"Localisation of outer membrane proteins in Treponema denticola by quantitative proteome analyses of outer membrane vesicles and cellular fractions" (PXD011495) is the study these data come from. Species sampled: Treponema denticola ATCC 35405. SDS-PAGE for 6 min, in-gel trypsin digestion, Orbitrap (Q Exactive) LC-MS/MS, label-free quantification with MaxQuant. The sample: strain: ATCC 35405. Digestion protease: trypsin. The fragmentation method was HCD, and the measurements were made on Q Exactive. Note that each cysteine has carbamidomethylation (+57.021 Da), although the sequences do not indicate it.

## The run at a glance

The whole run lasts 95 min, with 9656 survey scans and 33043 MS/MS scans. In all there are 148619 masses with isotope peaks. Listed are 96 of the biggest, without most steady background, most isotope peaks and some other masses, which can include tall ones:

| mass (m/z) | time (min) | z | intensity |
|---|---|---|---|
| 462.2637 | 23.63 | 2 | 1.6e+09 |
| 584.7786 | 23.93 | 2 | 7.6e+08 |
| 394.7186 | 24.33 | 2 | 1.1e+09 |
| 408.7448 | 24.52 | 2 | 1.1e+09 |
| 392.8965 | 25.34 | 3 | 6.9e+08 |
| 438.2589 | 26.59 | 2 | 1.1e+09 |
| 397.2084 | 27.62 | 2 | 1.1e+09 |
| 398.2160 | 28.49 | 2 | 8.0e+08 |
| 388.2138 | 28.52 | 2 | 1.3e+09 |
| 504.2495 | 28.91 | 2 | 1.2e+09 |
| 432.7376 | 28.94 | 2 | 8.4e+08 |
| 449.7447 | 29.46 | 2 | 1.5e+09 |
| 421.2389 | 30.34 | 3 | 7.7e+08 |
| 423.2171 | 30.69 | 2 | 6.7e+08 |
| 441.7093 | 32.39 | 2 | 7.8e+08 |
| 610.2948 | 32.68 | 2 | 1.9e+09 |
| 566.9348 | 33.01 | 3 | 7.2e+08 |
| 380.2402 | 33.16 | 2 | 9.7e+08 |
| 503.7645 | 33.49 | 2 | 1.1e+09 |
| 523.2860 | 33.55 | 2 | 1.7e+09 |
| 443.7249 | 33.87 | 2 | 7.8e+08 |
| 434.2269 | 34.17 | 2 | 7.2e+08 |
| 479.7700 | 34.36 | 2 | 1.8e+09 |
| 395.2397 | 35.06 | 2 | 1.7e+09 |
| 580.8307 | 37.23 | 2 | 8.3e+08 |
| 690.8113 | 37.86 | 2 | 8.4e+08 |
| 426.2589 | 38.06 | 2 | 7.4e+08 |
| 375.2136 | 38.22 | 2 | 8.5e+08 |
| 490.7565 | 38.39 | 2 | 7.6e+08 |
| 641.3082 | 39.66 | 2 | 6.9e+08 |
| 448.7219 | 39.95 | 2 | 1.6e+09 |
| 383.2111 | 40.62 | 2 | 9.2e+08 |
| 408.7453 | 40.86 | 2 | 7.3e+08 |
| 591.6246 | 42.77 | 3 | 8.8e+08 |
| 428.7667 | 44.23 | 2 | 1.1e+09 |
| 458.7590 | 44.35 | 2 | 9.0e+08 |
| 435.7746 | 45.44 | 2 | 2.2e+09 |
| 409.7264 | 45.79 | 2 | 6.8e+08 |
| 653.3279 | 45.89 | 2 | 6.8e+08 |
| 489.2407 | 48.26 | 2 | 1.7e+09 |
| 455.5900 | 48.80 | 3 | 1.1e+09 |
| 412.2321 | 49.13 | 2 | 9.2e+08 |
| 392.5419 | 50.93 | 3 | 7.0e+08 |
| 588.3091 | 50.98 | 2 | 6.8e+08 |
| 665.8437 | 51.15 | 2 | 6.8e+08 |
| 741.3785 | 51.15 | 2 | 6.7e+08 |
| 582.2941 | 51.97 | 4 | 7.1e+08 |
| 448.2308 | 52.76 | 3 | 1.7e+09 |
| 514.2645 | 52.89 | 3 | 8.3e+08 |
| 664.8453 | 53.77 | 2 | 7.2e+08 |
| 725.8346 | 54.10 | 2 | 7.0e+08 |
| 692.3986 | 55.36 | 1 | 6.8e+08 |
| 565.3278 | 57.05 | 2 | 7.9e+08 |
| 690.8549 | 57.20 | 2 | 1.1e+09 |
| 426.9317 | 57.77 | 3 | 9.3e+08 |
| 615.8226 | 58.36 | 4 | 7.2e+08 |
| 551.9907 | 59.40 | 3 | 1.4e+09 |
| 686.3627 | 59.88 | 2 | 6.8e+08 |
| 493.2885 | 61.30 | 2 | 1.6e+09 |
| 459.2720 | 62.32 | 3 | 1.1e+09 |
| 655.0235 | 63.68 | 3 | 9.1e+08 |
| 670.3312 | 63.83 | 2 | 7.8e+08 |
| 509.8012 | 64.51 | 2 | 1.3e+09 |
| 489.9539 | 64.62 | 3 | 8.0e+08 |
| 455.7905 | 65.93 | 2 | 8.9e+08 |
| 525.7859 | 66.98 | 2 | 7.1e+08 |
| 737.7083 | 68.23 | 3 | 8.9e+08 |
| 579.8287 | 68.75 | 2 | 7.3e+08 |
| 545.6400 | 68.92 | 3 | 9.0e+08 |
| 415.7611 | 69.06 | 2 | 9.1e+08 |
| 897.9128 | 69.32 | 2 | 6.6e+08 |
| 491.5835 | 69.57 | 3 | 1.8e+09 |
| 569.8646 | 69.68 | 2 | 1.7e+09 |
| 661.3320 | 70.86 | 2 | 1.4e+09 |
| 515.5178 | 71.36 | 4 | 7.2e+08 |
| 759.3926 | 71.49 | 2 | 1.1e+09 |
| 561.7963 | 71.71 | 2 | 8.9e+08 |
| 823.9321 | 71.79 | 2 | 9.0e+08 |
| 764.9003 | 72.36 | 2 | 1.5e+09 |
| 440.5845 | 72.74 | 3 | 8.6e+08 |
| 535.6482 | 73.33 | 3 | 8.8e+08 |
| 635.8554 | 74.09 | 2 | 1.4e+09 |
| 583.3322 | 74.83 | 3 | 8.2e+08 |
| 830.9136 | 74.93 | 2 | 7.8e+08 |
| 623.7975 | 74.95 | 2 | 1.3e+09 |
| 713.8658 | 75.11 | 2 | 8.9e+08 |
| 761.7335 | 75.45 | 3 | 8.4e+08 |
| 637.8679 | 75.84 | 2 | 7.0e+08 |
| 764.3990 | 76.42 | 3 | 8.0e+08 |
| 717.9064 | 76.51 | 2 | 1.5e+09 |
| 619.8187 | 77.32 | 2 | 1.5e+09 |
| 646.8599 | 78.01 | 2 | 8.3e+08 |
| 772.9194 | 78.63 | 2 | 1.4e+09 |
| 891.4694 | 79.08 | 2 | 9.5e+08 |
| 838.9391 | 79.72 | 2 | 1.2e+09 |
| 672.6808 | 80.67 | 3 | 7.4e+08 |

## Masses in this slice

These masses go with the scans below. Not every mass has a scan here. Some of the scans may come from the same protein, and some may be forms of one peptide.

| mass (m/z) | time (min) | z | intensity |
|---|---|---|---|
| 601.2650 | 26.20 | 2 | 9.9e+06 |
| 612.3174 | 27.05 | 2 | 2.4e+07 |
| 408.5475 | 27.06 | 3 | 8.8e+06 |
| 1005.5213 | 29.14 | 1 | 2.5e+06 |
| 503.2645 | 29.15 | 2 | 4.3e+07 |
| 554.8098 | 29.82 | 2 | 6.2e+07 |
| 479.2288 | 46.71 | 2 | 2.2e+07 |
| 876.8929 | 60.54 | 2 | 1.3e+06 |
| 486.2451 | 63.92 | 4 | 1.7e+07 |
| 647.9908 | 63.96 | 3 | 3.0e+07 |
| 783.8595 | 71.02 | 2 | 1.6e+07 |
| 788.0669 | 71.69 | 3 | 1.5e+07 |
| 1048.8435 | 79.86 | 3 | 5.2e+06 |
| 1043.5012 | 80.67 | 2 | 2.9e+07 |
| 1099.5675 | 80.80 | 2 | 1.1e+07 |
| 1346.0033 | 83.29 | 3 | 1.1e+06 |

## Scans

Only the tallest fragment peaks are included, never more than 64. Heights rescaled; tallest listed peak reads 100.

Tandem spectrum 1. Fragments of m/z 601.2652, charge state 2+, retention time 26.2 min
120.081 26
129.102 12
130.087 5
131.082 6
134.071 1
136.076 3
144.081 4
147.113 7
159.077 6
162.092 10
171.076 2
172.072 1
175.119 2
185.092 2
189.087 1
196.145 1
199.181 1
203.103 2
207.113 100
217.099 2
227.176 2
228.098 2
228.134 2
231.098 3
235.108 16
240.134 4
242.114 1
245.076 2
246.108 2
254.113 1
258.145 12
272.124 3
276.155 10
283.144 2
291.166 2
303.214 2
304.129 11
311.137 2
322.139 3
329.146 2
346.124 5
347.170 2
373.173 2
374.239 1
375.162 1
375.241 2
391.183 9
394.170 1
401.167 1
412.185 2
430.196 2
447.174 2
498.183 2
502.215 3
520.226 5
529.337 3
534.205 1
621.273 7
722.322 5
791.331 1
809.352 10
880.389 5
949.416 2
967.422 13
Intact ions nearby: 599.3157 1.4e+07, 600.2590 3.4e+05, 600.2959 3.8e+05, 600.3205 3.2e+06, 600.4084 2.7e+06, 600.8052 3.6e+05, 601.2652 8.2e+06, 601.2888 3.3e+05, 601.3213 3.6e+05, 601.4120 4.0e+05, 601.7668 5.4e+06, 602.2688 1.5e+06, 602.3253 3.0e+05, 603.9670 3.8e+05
What each peak is: [(147.11, "y1 +K"), (276.16, "y2 +E"), (391.18, "y3 +D"), (520.23, "y4 +E"), (621.27, "y5 +T"), (311.14, "y5^2"), (722.32, "y6 +T"), (809.35, "y7 +S"), (880.39, "y8 +A"), (967.42, "y9 +S"), (235.11, "b2 +SF"), (322.14, "b3 +S"), (129.10, "y1-H2O"), (130.09, "y1-NH3"), (258.15, "y2-H2O"), (373.17, "y3-H2O"), (502.22, "y4-H2O"), (949.42, "y9-H2O"), (217.10, "b2-H2O"), (304.13, "b3-H2O"), (207.11, "a2"), (131.08, "internal SA-CO"), (159.08, "internal SA"), (171.08, "internal ST-H2O"), (185.09, "internal TT-H2O"), (189.09, "internal ST"), (203.10, "internal TT"), (228.10, "internal SAS-H2O"), (231.10, "internal TE"), (245.08, "internal ED"), (246.11, "internal SAS"), (346.12, "internal TED"), (447.17, "internal TTED"), (120.08, "Imm-F")]
Peptide call: SFSASTTEDEK
Estimated confidence: very strong
Not ruled out: n/a
Source protein: prolyl oligopeptidase (TDE_1195, Q73NF8)

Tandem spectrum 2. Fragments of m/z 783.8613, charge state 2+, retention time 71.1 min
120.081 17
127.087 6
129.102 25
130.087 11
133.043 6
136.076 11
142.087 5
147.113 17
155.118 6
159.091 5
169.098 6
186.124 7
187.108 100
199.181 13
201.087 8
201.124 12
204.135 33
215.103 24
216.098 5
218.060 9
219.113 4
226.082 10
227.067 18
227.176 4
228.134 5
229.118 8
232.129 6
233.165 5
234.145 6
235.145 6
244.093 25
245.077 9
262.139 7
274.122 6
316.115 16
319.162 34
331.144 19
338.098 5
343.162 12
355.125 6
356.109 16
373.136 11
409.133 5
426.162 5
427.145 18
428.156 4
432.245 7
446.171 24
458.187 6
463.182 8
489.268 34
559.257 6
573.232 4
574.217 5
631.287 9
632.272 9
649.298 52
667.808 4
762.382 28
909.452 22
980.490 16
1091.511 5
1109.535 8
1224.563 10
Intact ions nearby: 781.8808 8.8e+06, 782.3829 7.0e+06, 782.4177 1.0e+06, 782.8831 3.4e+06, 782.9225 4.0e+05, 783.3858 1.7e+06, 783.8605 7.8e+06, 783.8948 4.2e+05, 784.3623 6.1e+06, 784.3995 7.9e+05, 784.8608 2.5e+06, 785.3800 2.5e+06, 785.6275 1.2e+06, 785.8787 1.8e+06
What each peak is: [(147.11, "y1 +K"), (204.14, "y2 +G"), (319.16, "y3 +D"), (432.25, "y4 +L"), (489.27, "y5 +G"), (649.30, "y6 +C"), (762.38, "y7 +I"), (909.45, "y8 +F"), (980.49, "y9 +A"), (1109.54, "y10 +E"), (1224.56, "y11 +D"), (215.10, "b2 +DV"), (343.16, "b3 +Q"), (458.19, "b4 +D"), (129.10, "y1-H2O"), (130.09, "y1-NH3"), (186.12, "y2-H2O"), (631.29, "y6-H2O"), (632.27, "y6-NH3"), (1091.51, "y10-H2O"), (667.81, "y12-H2O^2"), (187.11, "a2"), (201.09, "internal EA"), (201.12, "internal LD-CO"), (216.10, "internal QD-CO"), (218.06, "internal CG"), (219.11, "internal AF"), (227.07, "internal DE-H2O"), (228.13, "internal VQ"), (229.12, "internal LD"), (244.09, "internal QD"), (245.08, "internal DE"), (274.12, "internal IC"), (316.12, "internal DEA"), (331.14, "internal ICG"), (355.13, "internal QDE-H2O"), (373.14, "internal QDE"), (446.17, "internal CGLD"), (463.18, "internal DEAF"), (120.08, "Imm-F"), (133.04, "Imm-C(cam)")]
Peptide call: DVQDEAFICGLDGK
Estimated confidence: very strong
Not ruled out: n/a
Source protein: prolyl oligopeptidase (TDE_1195, Q73NF8)

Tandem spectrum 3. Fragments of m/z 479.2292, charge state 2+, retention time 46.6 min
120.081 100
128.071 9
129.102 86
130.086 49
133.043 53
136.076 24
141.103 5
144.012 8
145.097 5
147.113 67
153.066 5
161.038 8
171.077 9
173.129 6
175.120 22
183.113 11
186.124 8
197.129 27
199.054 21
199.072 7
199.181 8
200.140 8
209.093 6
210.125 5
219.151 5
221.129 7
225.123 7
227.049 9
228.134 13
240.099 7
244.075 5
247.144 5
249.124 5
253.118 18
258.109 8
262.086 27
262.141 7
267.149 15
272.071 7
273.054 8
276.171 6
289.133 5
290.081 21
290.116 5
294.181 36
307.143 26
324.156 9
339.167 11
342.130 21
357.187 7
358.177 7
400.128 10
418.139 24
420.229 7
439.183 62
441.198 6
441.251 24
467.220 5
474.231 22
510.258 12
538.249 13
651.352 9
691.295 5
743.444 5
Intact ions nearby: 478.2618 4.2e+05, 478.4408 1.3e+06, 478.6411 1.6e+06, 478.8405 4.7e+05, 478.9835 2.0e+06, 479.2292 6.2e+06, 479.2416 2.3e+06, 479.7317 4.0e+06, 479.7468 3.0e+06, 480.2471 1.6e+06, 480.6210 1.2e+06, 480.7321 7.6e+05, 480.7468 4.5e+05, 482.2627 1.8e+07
What each peak is: [(147.11, "y1 +K"), (294.18, "y2 +F"), (441.25, "y3 +F"), (290.08, "b2 +CE"), (418.14, "b3 +Q"), (129.10, "y1-H2O"), (130.09, "y1-NH3"), (276.17, "y2-H2O"), (651.35, "y5-NH3"), (272.07, "b2-H2O"), (400.13, "b3-H2O"), (133.04, "a1"), (262.09, "a2"), (120.08, "Imm-F")]
Peptide call: CEQVFFK
Estimated confidence: very strong
Not ruled out: n/a
Source protein: prolyl oligopeptidase (TDE_1195, Q73NF8)

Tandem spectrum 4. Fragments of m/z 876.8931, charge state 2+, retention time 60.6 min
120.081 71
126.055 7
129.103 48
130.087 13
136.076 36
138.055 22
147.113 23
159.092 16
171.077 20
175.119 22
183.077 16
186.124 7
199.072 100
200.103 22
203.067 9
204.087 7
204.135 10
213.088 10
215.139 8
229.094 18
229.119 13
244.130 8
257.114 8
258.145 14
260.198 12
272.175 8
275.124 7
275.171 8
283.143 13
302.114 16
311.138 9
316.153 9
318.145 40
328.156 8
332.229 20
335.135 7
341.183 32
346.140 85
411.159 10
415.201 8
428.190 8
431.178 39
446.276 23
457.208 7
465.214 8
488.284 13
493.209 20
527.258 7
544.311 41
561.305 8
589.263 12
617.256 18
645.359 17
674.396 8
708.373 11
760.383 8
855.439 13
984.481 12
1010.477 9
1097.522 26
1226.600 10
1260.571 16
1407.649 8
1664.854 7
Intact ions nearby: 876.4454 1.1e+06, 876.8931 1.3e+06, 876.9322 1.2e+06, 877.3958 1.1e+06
What each peak is: [(147.11, "y1 +K"), (204.14, "y2 +G"), (332.23, "y3 +K"), (544.31, "y5 +PD"), (645.36, "y6 +T"), (760.38, "y7 +D"), (1010.48, "y9 +SY"), (1097.52, "y10 +S"), (1260.57, "y11 +Y"), (1407.65, "y12 +F"), (199.07, "b2 +[Delta:H(2)C(2)]-DG"), (346.14, "b3 +F"), (493.21, "b4 +F"), (129.10, "y1-H2O"), (130.09, "y1-NH3"), (186.12, "y2-H2O"), (171.08, "a2"), (318.15, "a3"), (465.21, "a4"), (213.09, "internal PD"), (244.13, "internal DK"), (283.14, "internal FY-CO"), (311.14, "internal FY"), (341.18, "internal PDK"), (120.08, "Imm-F"), (136.08, "Imm-Y")]
Peptide call: [Delta:H(2)C(2)]-DGFFYSSYDTPDKGK
Estimated confidence: strong
Not ruled out: n/a
Source protein: prolyl oligopeptidase (TDE_1195, Q73NF8)

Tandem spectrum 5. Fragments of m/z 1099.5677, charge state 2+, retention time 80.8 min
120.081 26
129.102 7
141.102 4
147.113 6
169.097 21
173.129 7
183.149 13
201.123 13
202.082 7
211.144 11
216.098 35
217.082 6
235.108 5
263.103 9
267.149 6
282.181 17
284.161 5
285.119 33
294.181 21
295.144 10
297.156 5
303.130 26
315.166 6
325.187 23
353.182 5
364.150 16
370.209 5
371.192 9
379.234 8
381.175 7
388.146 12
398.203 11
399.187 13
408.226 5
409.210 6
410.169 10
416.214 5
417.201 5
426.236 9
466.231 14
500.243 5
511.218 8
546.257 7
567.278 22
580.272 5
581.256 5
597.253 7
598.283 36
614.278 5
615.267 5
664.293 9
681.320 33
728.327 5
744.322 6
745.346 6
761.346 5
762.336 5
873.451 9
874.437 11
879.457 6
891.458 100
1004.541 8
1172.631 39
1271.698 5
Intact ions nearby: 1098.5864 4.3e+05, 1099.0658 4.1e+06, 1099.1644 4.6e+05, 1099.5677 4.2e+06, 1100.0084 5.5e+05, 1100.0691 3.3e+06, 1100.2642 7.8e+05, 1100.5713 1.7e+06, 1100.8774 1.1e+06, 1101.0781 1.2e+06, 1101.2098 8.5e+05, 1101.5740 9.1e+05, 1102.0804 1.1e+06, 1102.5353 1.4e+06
What each peak is: [(147.11, "y1 +K"), (294.18, "y2 +F"), (409.21, "y3 +D"), (466.23, "y4 +G"), (567.28, "y5 +T"), (681.32, "y6 +N"), (891.46, "y8 +PI"), (1004.54, "y9 +I"), (1172.63, "y11 +PA"), (1271.70, "y12 +V"), (216.10, "b2 +TN"), (303.13, "b3 +S"), (416.21, "b4 +L"), (129.10, "y1-H2O"), (664.29, "y6-NH3"), (873.45, "y8-H2O"), (874.44, "y8-NH3"), (285.12, "b3-H2O"), (398.20, "b4-H2O"), (399.19, "b4-NH3"), (614.28, "b6-H2O"), (615.27, "b6-NH3"), (761.35, "b7-H2O"), (762.34, "b7-NH3"), (141.10, "internal PA-CO"), (169.10, "internal PA"), (173.13, "internal SL-CO"), (183.15, "internal IP-CO"), (201.12, "internal SL"), (202.08, "internal NS"), (211.14, "internal IP"), (217.08, "internal TD"), (235.11, "internal DF-CO"), (263.10, "internal DF"), (267.15, "internal FF-CO"), (282.18, "internal PAI"), (295.14, "internal FF"), (297.16, "internal NSL-H2O"), (315.17, "internal NSL"), (325.19, "internal PIN"), (364.15, "internal TDF"), (379.23, "internal PAIP"), (388.15, "internal NTGD"), (410.17, "internal DFF"), (417.20, "internal SLTD"), (426.24, "internal PINT"), (511.22, "internal TDFF"), (598.28, "internal PINTGD"), (120.08, "Imm-F")]
Peptide call: TNSLTDFFVPAIPINTGDFK as its M+1 isotope
Estimated confidence: very strong
Not ruled out: n/a
Source protein: prolyl oligopeptidase (TDE_1195, Q73NF8)

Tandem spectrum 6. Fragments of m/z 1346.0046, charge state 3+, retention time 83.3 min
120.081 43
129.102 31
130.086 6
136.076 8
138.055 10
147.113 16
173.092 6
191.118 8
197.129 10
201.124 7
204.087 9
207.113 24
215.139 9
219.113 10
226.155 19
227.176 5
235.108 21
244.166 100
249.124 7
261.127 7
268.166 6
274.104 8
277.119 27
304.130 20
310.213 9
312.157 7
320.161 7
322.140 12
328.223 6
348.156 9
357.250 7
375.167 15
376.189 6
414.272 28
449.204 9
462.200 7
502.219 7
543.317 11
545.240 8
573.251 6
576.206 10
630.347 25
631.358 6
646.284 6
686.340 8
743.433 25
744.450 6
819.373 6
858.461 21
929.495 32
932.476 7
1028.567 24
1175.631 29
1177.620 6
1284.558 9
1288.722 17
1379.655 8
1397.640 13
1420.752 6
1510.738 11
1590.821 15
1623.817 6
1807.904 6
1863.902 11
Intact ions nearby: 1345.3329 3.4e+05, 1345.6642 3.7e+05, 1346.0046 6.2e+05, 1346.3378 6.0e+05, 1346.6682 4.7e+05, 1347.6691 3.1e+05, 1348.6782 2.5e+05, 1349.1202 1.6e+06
What each peak is: [(147.11, "y1 +K"), (244.17, "y2 +P"), (357.25, "y3 +L"), (414.27, "y4 +G"), (543.32, "y5 +E"), (630.35, "y6 +S"), (743.43, "y7 +L"), (858.46, "y8 +D"), (929.50, "y9 +A"), (1028.57, "y10 +V"), (1175.63, "y11 +F"), (1288.72, "y12 +L"), (1590.82, "y15 +GNM"), (1863.90, "y18 +GSE"), (932.48, "y18^2"), (235.11, "b2 +SF"), (322.14, "b3 +S"), (1284.56, "b12"), (1397.64, "b13 +L"), (1510.74, "b14 +L"), (1623.82, "b15 +L"), (129.10, "y1-H2O"), (130.09, "y1-NH3"), (226.16, "y2-H2O"), (304.13, "b3-H2O"), (375.17, "b4-H2O"), (462.20, "b5-H2O"), (1379.66, "b13-H2O"), (207.11, "a2"), (173.09, "internal TA"), (191.12, "internal AF-CO"), (197.13, "internal TL-H2O"), (201.12, "internal LS"), (215.14, "internal TL"), (219.11, "internal AF"), (227.18, "internal LL"), (249.12, "internal FE-CO"), (268.17, "internal GLP"), (274.10, "internal GSE"), (277.12, "internal FE"), (310.21, "internal TLL-H2O"), (320.16, "internal TAF"), (328.22, "internal TLL"), (348.16, "internal AFE"), (376.19, "internal FEV"), (449.20, "internal TAFE"), (502.22, "internal EDEK"), (120.08, "Imm-F")]
Peptide call: SFSASTTEDEKTLLLTAFEVGSEGNMLFVADLSEGLPK as its M+2 isotope
Estimated confidence: very strong
Not ruled out: n/a
Source protein: prolyl oligopeptidase (TDE_1195, Q73NF8)

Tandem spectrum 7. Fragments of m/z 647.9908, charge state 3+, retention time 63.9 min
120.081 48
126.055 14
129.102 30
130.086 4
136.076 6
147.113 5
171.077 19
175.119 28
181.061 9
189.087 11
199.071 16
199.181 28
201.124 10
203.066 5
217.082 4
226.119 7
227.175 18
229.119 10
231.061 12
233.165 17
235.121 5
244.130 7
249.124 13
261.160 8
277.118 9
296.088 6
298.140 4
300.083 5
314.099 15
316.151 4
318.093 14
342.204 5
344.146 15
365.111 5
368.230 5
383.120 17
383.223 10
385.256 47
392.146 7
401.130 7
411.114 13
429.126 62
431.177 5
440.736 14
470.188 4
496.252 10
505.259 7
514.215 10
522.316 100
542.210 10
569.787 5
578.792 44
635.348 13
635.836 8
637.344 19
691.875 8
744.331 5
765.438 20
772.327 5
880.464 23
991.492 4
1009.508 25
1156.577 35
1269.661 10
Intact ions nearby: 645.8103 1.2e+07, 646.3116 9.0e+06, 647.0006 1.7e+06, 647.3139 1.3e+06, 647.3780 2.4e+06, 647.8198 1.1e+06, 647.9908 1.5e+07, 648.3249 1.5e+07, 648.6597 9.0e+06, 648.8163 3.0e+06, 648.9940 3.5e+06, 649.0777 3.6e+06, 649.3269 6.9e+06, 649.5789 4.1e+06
What each peak is: [(175.12, "y1 +R"), (385.26, "y3 +PL"), (522.32, "y4 +H"), (637.34, "y5 +D"), (765.44, "y6 +K"), (383.22, "y6^2"), (880.46, "y7 +D"), (440.74, "y7^2"), (1009.51, "y8 +E"), (505.26, "y8^2"), (1156.58, "y9 +F"), (578.79, "y9^2"), (1269.66, "y10 +I"), (691.88, "y11^2 +L"), (217.08, "b2 +ES"), (368.23, "y3-NH3"), (991.49, "y8-H2O"), (496.25, "y8-H2O^2"), (569.79, "y9-H2O^2"), (199.07, "b2-H2O"), (314.10, "b3-H2O"), (429.13, "b4-H2O"), (542.21, "b5-H2O"), (189.09, "a2"), (199.18, "internal LL-CO"), (201.12, "internal DL-CO"), (203.07, "internal SD"), (227.18, "internal LL"), (229.12, "internal DL"), (231.06, "internal DD"), (233.17, "internal IF-CO"), (235.12, "internal HP"), (244.13, "internal DK"), (249.12, "internal FE-CO"), (261.16, "internal IF"), (277.12, "internal FE"), (300.08, "internal SDD-H2O"), (318.09, "internal SDD"), (342.20, "internal DLL"), (344.15, "internal DDL"), (392.15, "internal FED"), (431.18, "internal SDDL"), (120.08, "Imm-F")]
Peptide call: ESDDLLIFEDKDHPLR
Estimated confidence: very strong
Not ruled out: n/a
Source protein: prolyl oligopeptidase (TDE_1195, Q73NF8)

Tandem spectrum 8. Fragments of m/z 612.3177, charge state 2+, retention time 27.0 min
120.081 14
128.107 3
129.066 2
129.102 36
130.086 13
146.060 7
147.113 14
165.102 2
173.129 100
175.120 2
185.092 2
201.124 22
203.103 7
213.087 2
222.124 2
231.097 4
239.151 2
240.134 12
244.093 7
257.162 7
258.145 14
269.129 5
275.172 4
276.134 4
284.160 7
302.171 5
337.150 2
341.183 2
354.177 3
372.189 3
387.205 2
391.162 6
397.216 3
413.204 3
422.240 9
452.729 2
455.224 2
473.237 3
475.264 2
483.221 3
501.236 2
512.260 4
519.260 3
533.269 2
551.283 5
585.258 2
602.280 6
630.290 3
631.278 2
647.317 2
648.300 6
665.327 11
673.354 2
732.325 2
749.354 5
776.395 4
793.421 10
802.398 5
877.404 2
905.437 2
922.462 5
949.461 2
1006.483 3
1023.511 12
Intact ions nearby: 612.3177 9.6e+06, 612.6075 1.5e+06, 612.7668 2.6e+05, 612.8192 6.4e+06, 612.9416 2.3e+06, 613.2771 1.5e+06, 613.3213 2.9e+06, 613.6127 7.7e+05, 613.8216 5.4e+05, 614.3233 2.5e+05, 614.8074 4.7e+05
What each peak is: [(147.11, "y1 +K"), (275.17, "y2 +Q"), (422.24, "y3 +F"), (551.28, "y4 +E"), (665.33, "y5 +N"), (793.42, "y6 +K"), (397.22, "y6^2"), (922.46, "y7 +E"), (1023.51, "y8 +T"), (512.26, "y8^2"), (201.12, "b2 +SL"), (302.17, "b3 +T"), (673.35, "b6 +EKN"), (802.40, "b7 +E"), (949.46, "b8 +F"), (129.10, "y1-H2O"), (130.09, "y1-NH3"), (257.16, "y2-H2O"), (258.15, "y2-NH3"), (533.27, "y4-H2O"), (647.32, "y5-H2O"), (648.30, "y5-NH3"), (776.40, "y6-NH3"), (905.44, "y7-NH3"), (452.73, "y7-H2O^2"), (1006.48, "y8-NH3"), (284.16, "b3-H2O"), (413.20, "b4-H2O"), (173.13, "a2"), (203.10, "internal TE-CO"), (213.09, "internal TE-H2O"), (231.10, "internal TE"), (244.09, "internal NE"), (276.13, "internal FQ"), (354.18, "internal EKN-H2O"), (372.19, "internal EKN"), (391.16, "internal NEF"), (473.24, "internal TEKN"), (519.26, "internal KNEF"), (120.08, "Imm-F")]
Peptide call: SLTEKNEFQK
Estimated confidence: very strong
Not ruled out: n/a
Source protein: prolyl oligopeptidase (TDE_1195, Q73NF8)

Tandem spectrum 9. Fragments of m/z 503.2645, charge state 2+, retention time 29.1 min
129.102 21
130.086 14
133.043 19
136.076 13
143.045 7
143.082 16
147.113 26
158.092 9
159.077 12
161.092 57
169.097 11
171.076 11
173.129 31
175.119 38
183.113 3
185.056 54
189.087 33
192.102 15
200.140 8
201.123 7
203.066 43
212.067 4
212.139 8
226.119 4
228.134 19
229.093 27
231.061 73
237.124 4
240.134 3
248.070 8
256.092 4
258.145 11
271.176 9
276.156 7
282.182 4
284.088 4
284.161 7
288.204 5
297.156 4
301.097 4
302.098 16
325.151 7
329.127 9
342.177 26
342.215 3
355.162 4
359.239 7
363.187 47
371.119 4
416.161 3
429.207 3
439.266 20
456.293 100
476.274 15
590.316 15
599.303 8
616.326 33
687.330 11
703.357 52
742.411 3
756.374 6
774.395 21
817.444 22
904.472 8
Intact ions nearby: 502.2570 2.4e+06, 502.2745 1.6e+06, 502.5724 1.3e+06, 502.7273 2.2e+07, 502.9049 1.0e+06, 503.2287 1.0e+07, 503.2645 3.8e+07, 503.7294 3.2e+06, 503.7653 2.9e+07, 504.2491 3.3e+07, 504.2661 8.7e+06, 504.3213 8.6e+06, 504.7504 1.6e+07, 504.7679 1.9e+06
What each peak is: [(147.11, "y1 +K"), (276.16, "y2 +E"), (363.19, "y3 +S"), (476.27, "y4 +I"), (590.32, "y5 +N"), (817.44, "y7 +LN"), (904.47, "y8 +S"), (189.09, "b2 +TS"), (129.10, "y1-H2O"), (130.09, "y1-NH3"), (258.15, "y2-H2O"), (687.33, "y6-NH3"), (171.08, "b2-H2O"), (284.16, "b3-H2O"), (161.09, "a2"), (342.18, "internal LNN"), (429.21, "internal SLNN")]
Peptide call: TSLNNISEK
Estimated confidence: very strong
Not ruled out: n/a
Source protein: prolyl oligopeptidase (TDE_1195, Q73NF8)
Likely interfering peptide: DDASCPALR (2+), giving y1 175.12, b2 231.06, y2 288.20, b3 302.10, y3 359.24, y4 456.29, y5 616.33, y6 703.36, y7 774.40

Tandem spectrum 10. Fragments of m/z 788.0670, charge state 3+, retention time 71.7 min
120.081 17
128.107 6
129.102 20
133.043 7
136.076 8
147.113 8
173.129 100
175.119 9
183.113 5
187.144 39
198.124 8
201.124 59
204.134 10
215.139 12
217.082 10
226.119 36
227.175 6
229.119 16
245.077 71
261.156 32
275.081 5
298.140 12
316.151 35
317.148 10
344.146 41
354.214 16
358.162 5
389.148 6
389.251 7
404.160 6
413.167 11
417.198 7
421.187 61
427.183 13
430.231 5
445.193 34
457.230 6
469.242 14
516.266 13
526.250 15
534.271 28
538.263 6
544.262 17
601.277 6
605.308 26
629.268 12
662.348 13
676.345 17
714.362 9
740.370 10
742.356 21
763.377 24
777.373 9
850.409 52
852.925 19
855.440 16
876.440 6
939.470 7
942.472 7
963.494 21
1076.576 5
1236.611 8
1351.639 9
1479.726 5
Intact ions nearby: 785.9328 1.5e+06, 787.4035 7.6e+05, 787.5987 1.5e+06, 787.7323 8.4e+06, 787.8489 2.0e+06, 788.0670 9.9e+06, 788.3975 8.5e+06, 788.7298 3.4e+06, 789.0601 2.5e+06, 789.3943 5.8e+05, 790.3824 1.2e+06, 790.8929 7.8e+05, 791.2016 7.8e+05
What each peak is: [(147.11, "y1 +K"), (204.13, "y2 +G"), (261.16, "y3 +G"), (421.19, "y4 +C"), (534.27, "y5 +L"), (605.31, "y6 +A"), (676.35, "y7 +A"), (763.38, "y8 +S"), (850.41, "y9 +S"), (963.49, "y10 +L"), (1076.58, "y11 +L"), (1236.61, "y12 +C"), (1351.64, "y13 +D"), (1479.73, "y14 +K"), (740.37, "y14^2"), (852.93, "y16^2 +PQ"), (201.12, "b2 +SI"), (316.15, "b3 +D"), (445.19, "b4 +E"), (544.26, "b5 +V"), (129.10, "y1-H2O"), (404.16, "y4-NH3"), (417.20, "y9-NH3^2"), (183.11, "b2-H2O"), (298.14, "b3-H2O"), (427.18, "b4-H2O"), (526.25, "b5-H2O"), (173.13, "a2"), (516.27, "a5"), (198.12, "internal PQ-CO"), (217.08, "internal DE-CO"), (226.12, "internal PQ"), (227.18, "internal LL"), (229.12, "internal ID"), (245.08, "internal DE"), (275.08, "internal CGG"), (317.15, "internal SSAA"), (344.15, "internal DEV"), (354.21, "internal PQK"), (358.16, "internal IDE"), (389.15, "internal DCL"), (457.23, "internal IDEV"), (469.24, "internal PQKD"), (629.27, "internal PQKDC"), (742.36, "internal PQKDCL"), (133.04, "Imm-C(cam)")]
Peptide call: SIDEVIPQKDCLLSSAALCGGK as its M+1 isotope
Estimated confidence: very strong
Not ruled out: n/a
Source protein: prolyl oligopeptidase (TDE_1195, Q73NF8)

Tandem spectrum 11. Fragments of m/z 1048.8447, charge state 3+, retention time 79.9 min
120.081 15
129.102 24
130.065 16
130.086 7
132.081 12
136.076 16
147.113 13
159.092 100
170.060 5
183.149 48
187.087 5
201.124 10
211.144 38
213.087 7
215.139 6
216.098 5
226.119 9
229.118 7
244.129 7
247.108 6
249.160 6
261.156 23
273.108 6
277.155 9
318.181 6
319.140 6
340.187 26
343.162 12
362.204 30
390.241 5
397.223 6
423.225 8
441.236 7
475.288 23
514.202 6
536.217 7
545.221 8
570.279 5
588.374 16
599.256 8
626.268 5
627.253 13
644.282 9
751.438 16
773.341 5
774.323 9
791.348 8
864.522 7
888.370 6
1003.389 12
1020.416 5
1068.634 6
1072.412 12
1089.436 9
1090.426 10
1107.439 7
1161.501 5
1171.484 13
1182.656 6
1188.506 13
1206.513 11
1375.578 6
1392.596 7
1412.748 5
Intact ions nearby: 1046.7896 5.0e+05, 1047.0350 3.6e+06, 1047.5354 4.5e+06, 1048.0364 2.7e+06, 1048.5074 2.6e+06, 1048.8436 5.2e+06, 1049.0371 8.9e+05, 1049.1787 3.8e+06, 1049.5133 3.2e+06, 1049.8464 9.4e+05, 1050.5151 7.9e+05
What each peak is: [(147.11, "y1 +K"), (261.16, "y2 +N"), (362.20, "y3 +T"), (475.29, "y4 +L"), (588.37, "y5 +L"), (751.44, "y6 +Y"), (864.52, "y7 +L"), (1182.66, "y10 +NGF"), (1412.75, "y12 +TE"), (644.28, "b5"), (791.35, "b6 +F"), (1020.42, "b8 +ND"), (1107.44, "b9 +S"), (1206.51, "b10 +V"), (1392.60, "b11 +W"), (129.10, "y1-H2O"), (130.09, "y1-NH3"), (244.13, "y2-NH3"), (626.27, "b5-H2O"), (627.25, "b5-NH3"), (773.34, "b6-H2O"), (774.32, "b6-NH3"), (888.37, "b7-NH3"), (1003.39, "b8-NH3"), (1089.44, "b9-H2O"), (1090.43, "b9-NH3"), (545.22, "b9-H2O^2"), (1188.51, "b10-H2O"), (1375.58, "b11-NH3"), (183.15, "internal PL-CO"), (211.14, "internal PL"), (215.14, "internal LT"), (216.10, "internal NT"), (249.16, "internal LY-CO"), (277.16, "internal LY"), (318.18, "internal GFL"), (319.14, "internal NGF"), (340.19, "internal PLE"), (390.24, "internal LYL"), (397.22, "internal WPL"), (441.24, "internal PLET"), (514.20, "internal HFND"), (570.28, "internal PLETE"), (120.08, "Imm-F"), (136.08, "Imm-Y"), (159.09, "Imm-W")]
Peptide call: QYNTHFNDSVWPLETENGFLYLLTNK as its M+1 isotope
Estimated confidence: very strong
Not ruled out: n/a
Source protein: prolyl oligopeptidase (TDE_1195, Q73NF8)

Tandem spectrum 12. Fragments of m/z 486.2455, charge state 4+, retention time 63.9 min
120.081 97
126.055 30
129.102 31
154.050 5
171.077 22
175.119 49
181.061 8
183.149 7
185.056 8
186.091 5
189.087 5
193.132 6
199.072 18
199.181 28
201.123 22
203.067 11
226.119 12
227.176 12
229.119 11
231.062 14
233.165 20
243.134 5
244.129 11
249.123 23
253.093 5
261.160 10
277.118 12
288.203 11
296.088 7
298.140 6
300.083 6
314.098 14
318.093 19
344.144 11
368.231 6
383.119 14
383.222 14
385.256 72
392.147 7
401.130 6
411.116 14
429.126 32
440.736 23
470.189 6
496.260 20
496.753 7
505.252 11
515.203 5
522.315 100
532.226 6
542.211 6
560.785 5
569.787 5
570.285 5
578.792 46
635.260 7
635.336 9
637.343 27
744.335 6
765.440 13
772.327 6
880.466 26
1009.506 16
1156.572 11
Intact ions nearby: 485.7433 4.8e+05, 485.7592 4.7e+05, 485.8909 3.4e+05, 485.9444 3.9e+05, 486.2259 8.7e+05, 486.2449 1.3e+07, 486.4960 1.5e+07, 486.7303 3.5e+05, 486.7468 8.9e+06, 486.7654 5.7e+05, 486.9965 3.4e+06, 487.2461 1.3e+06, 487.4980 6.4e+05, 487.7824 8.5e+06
The same neutral mass as scan 7, in a different charge state and at about the same time. The peaks in common include scan 7's y6, y6^2, y7, y7^2, y8, y8^2, y9 and y9^2.
What each peak is: [(175.12, "y1 +R"), (288.20, "y2 +L"), (385.26, "y3 +P"), (193.13, "y3^2"), (522.32, "y4 +H"), (637.34, "y5 +D"), (765.44, "y6 +K"), (383.22, "y6^2"), (880.47, "y7 +D"), (440.74, "y7^2"), (1009.51, "y8 +E"), (505.25, "y8^2"), (1156.57, "y9 +F"), (578.79, "y9^2"), (635.34, "y10^2 +I"), (368.23, "y3-NH3"), (569.79, "y9-H2O^2"), (199.07, "b2-H2O"), (314.10, "b3-H2O"), (429.13, "b4-H2O"), (542.21, "b5-H2O"), (189.09, "a2"), (185.06, "internal SD-H2O"), (199.18, "internal LL-CO"), (201.12, "internal DL-CO"), (203.07, "internal SD"), (227.18, "internal LL"), (229.12, "internal DL"), (231.06, "internal DD"), (233.17, "internal IF-CO"), (244.13, "internal DK"), (249.12, "internal FE-CO"), (253.09, "internal DH"), (261.16, "internal IF"), (277.12, "internal FE"), (300.08, "internal SDD-H2O"), (318.09, "internal SDD"), (344.14, "internal DDL"), (392.15, "internal FED"), (120.08, "Imm-F"), (570.29, "y9-H2O^2 iso1")]
Peptide call: ESDDLLIFEDKDHPLR
Estimated confidence: very strong
Not ruled out: n/a
Source protein: prolyl oligopeptidase (TDE_1195, Q73NF8)

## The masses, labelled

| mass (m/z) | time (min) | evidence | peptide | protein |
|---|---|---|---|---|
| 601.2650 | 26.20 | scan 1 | SFSASTTEDEK | prolyl oligopeptidase (Q73NF8) |
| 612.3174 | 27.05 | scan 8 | SLTEKNEFQK | prolyl oligopeptidase (Q73NF8) |
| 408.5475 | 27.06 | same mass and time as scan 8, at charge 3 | SLTEKNEFQK | prolyl oligopeptidase (Q73NF8) |
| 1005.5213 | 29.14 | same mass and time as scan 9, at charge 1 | TSLNNISEK | prolyl oligopeptidase (Q73NF8) |
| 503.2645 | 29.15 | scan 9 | TSLNNISEK | prolyl oligopeptidase (Q73NF8) |
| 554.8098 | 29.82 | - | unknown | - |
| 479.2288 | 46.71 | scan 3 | CEQVFFK | prolyl oligopeptidase (Q73NF8) |
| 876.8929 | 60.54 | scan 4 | [Delta:H(2)C(2)]-DGFFYSSYDTPDKGK | prolyl oligopeptidase (Q73NF8) |
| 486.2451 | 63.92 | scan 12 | ESDDLLIFEDKDHPLR | prolyl oligopeptidase (Q73NF8) |
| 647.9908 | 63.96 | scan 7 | ESDDLLIFEDKDHPLR | prolyl oligopeptidase (Q73NF8) |
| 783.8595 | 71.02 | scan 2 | DVQDEAFICGLDGK | prolyl oligopeptidase (Q73NF8) |
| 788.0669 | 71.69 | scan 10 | SIDEVIPQKDCLLSSAALCGGK as its M+1 isotope | prolyl oligopeptidase (Q73NF8) |
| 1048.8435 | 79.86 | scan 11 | QYNTHFNDSVWPLETENGFLYLLTNK as its M+1 isotope | prolyl oligopeptidase (Q73NF8) |
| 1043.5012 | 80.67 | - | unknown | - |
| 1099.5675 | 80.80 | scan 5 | TNSLTDFFVPAIPINTGDFK as its M+1 isotope | prolyl oligopeptidase (Q73NF8) |
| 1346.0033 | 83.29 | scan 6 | SFSASTTEDEKTLLLTAFEVGSEGNMLFVADLSEGLPK as its M+2 isotope | prolyl oligopeptidase (Q73NF8) |

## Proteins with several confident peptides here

- Scans 1, 2, 3, 4, 5, 6, 7, 8, 9, 10, 11 and 12: 11 peptides of prolyl oligopeptidase (TDE_1195, Q73NF8). These scans cover residues 177-201, 211-264, 271-296, 306-336, 344-357 and 402-428 of its 685 residues.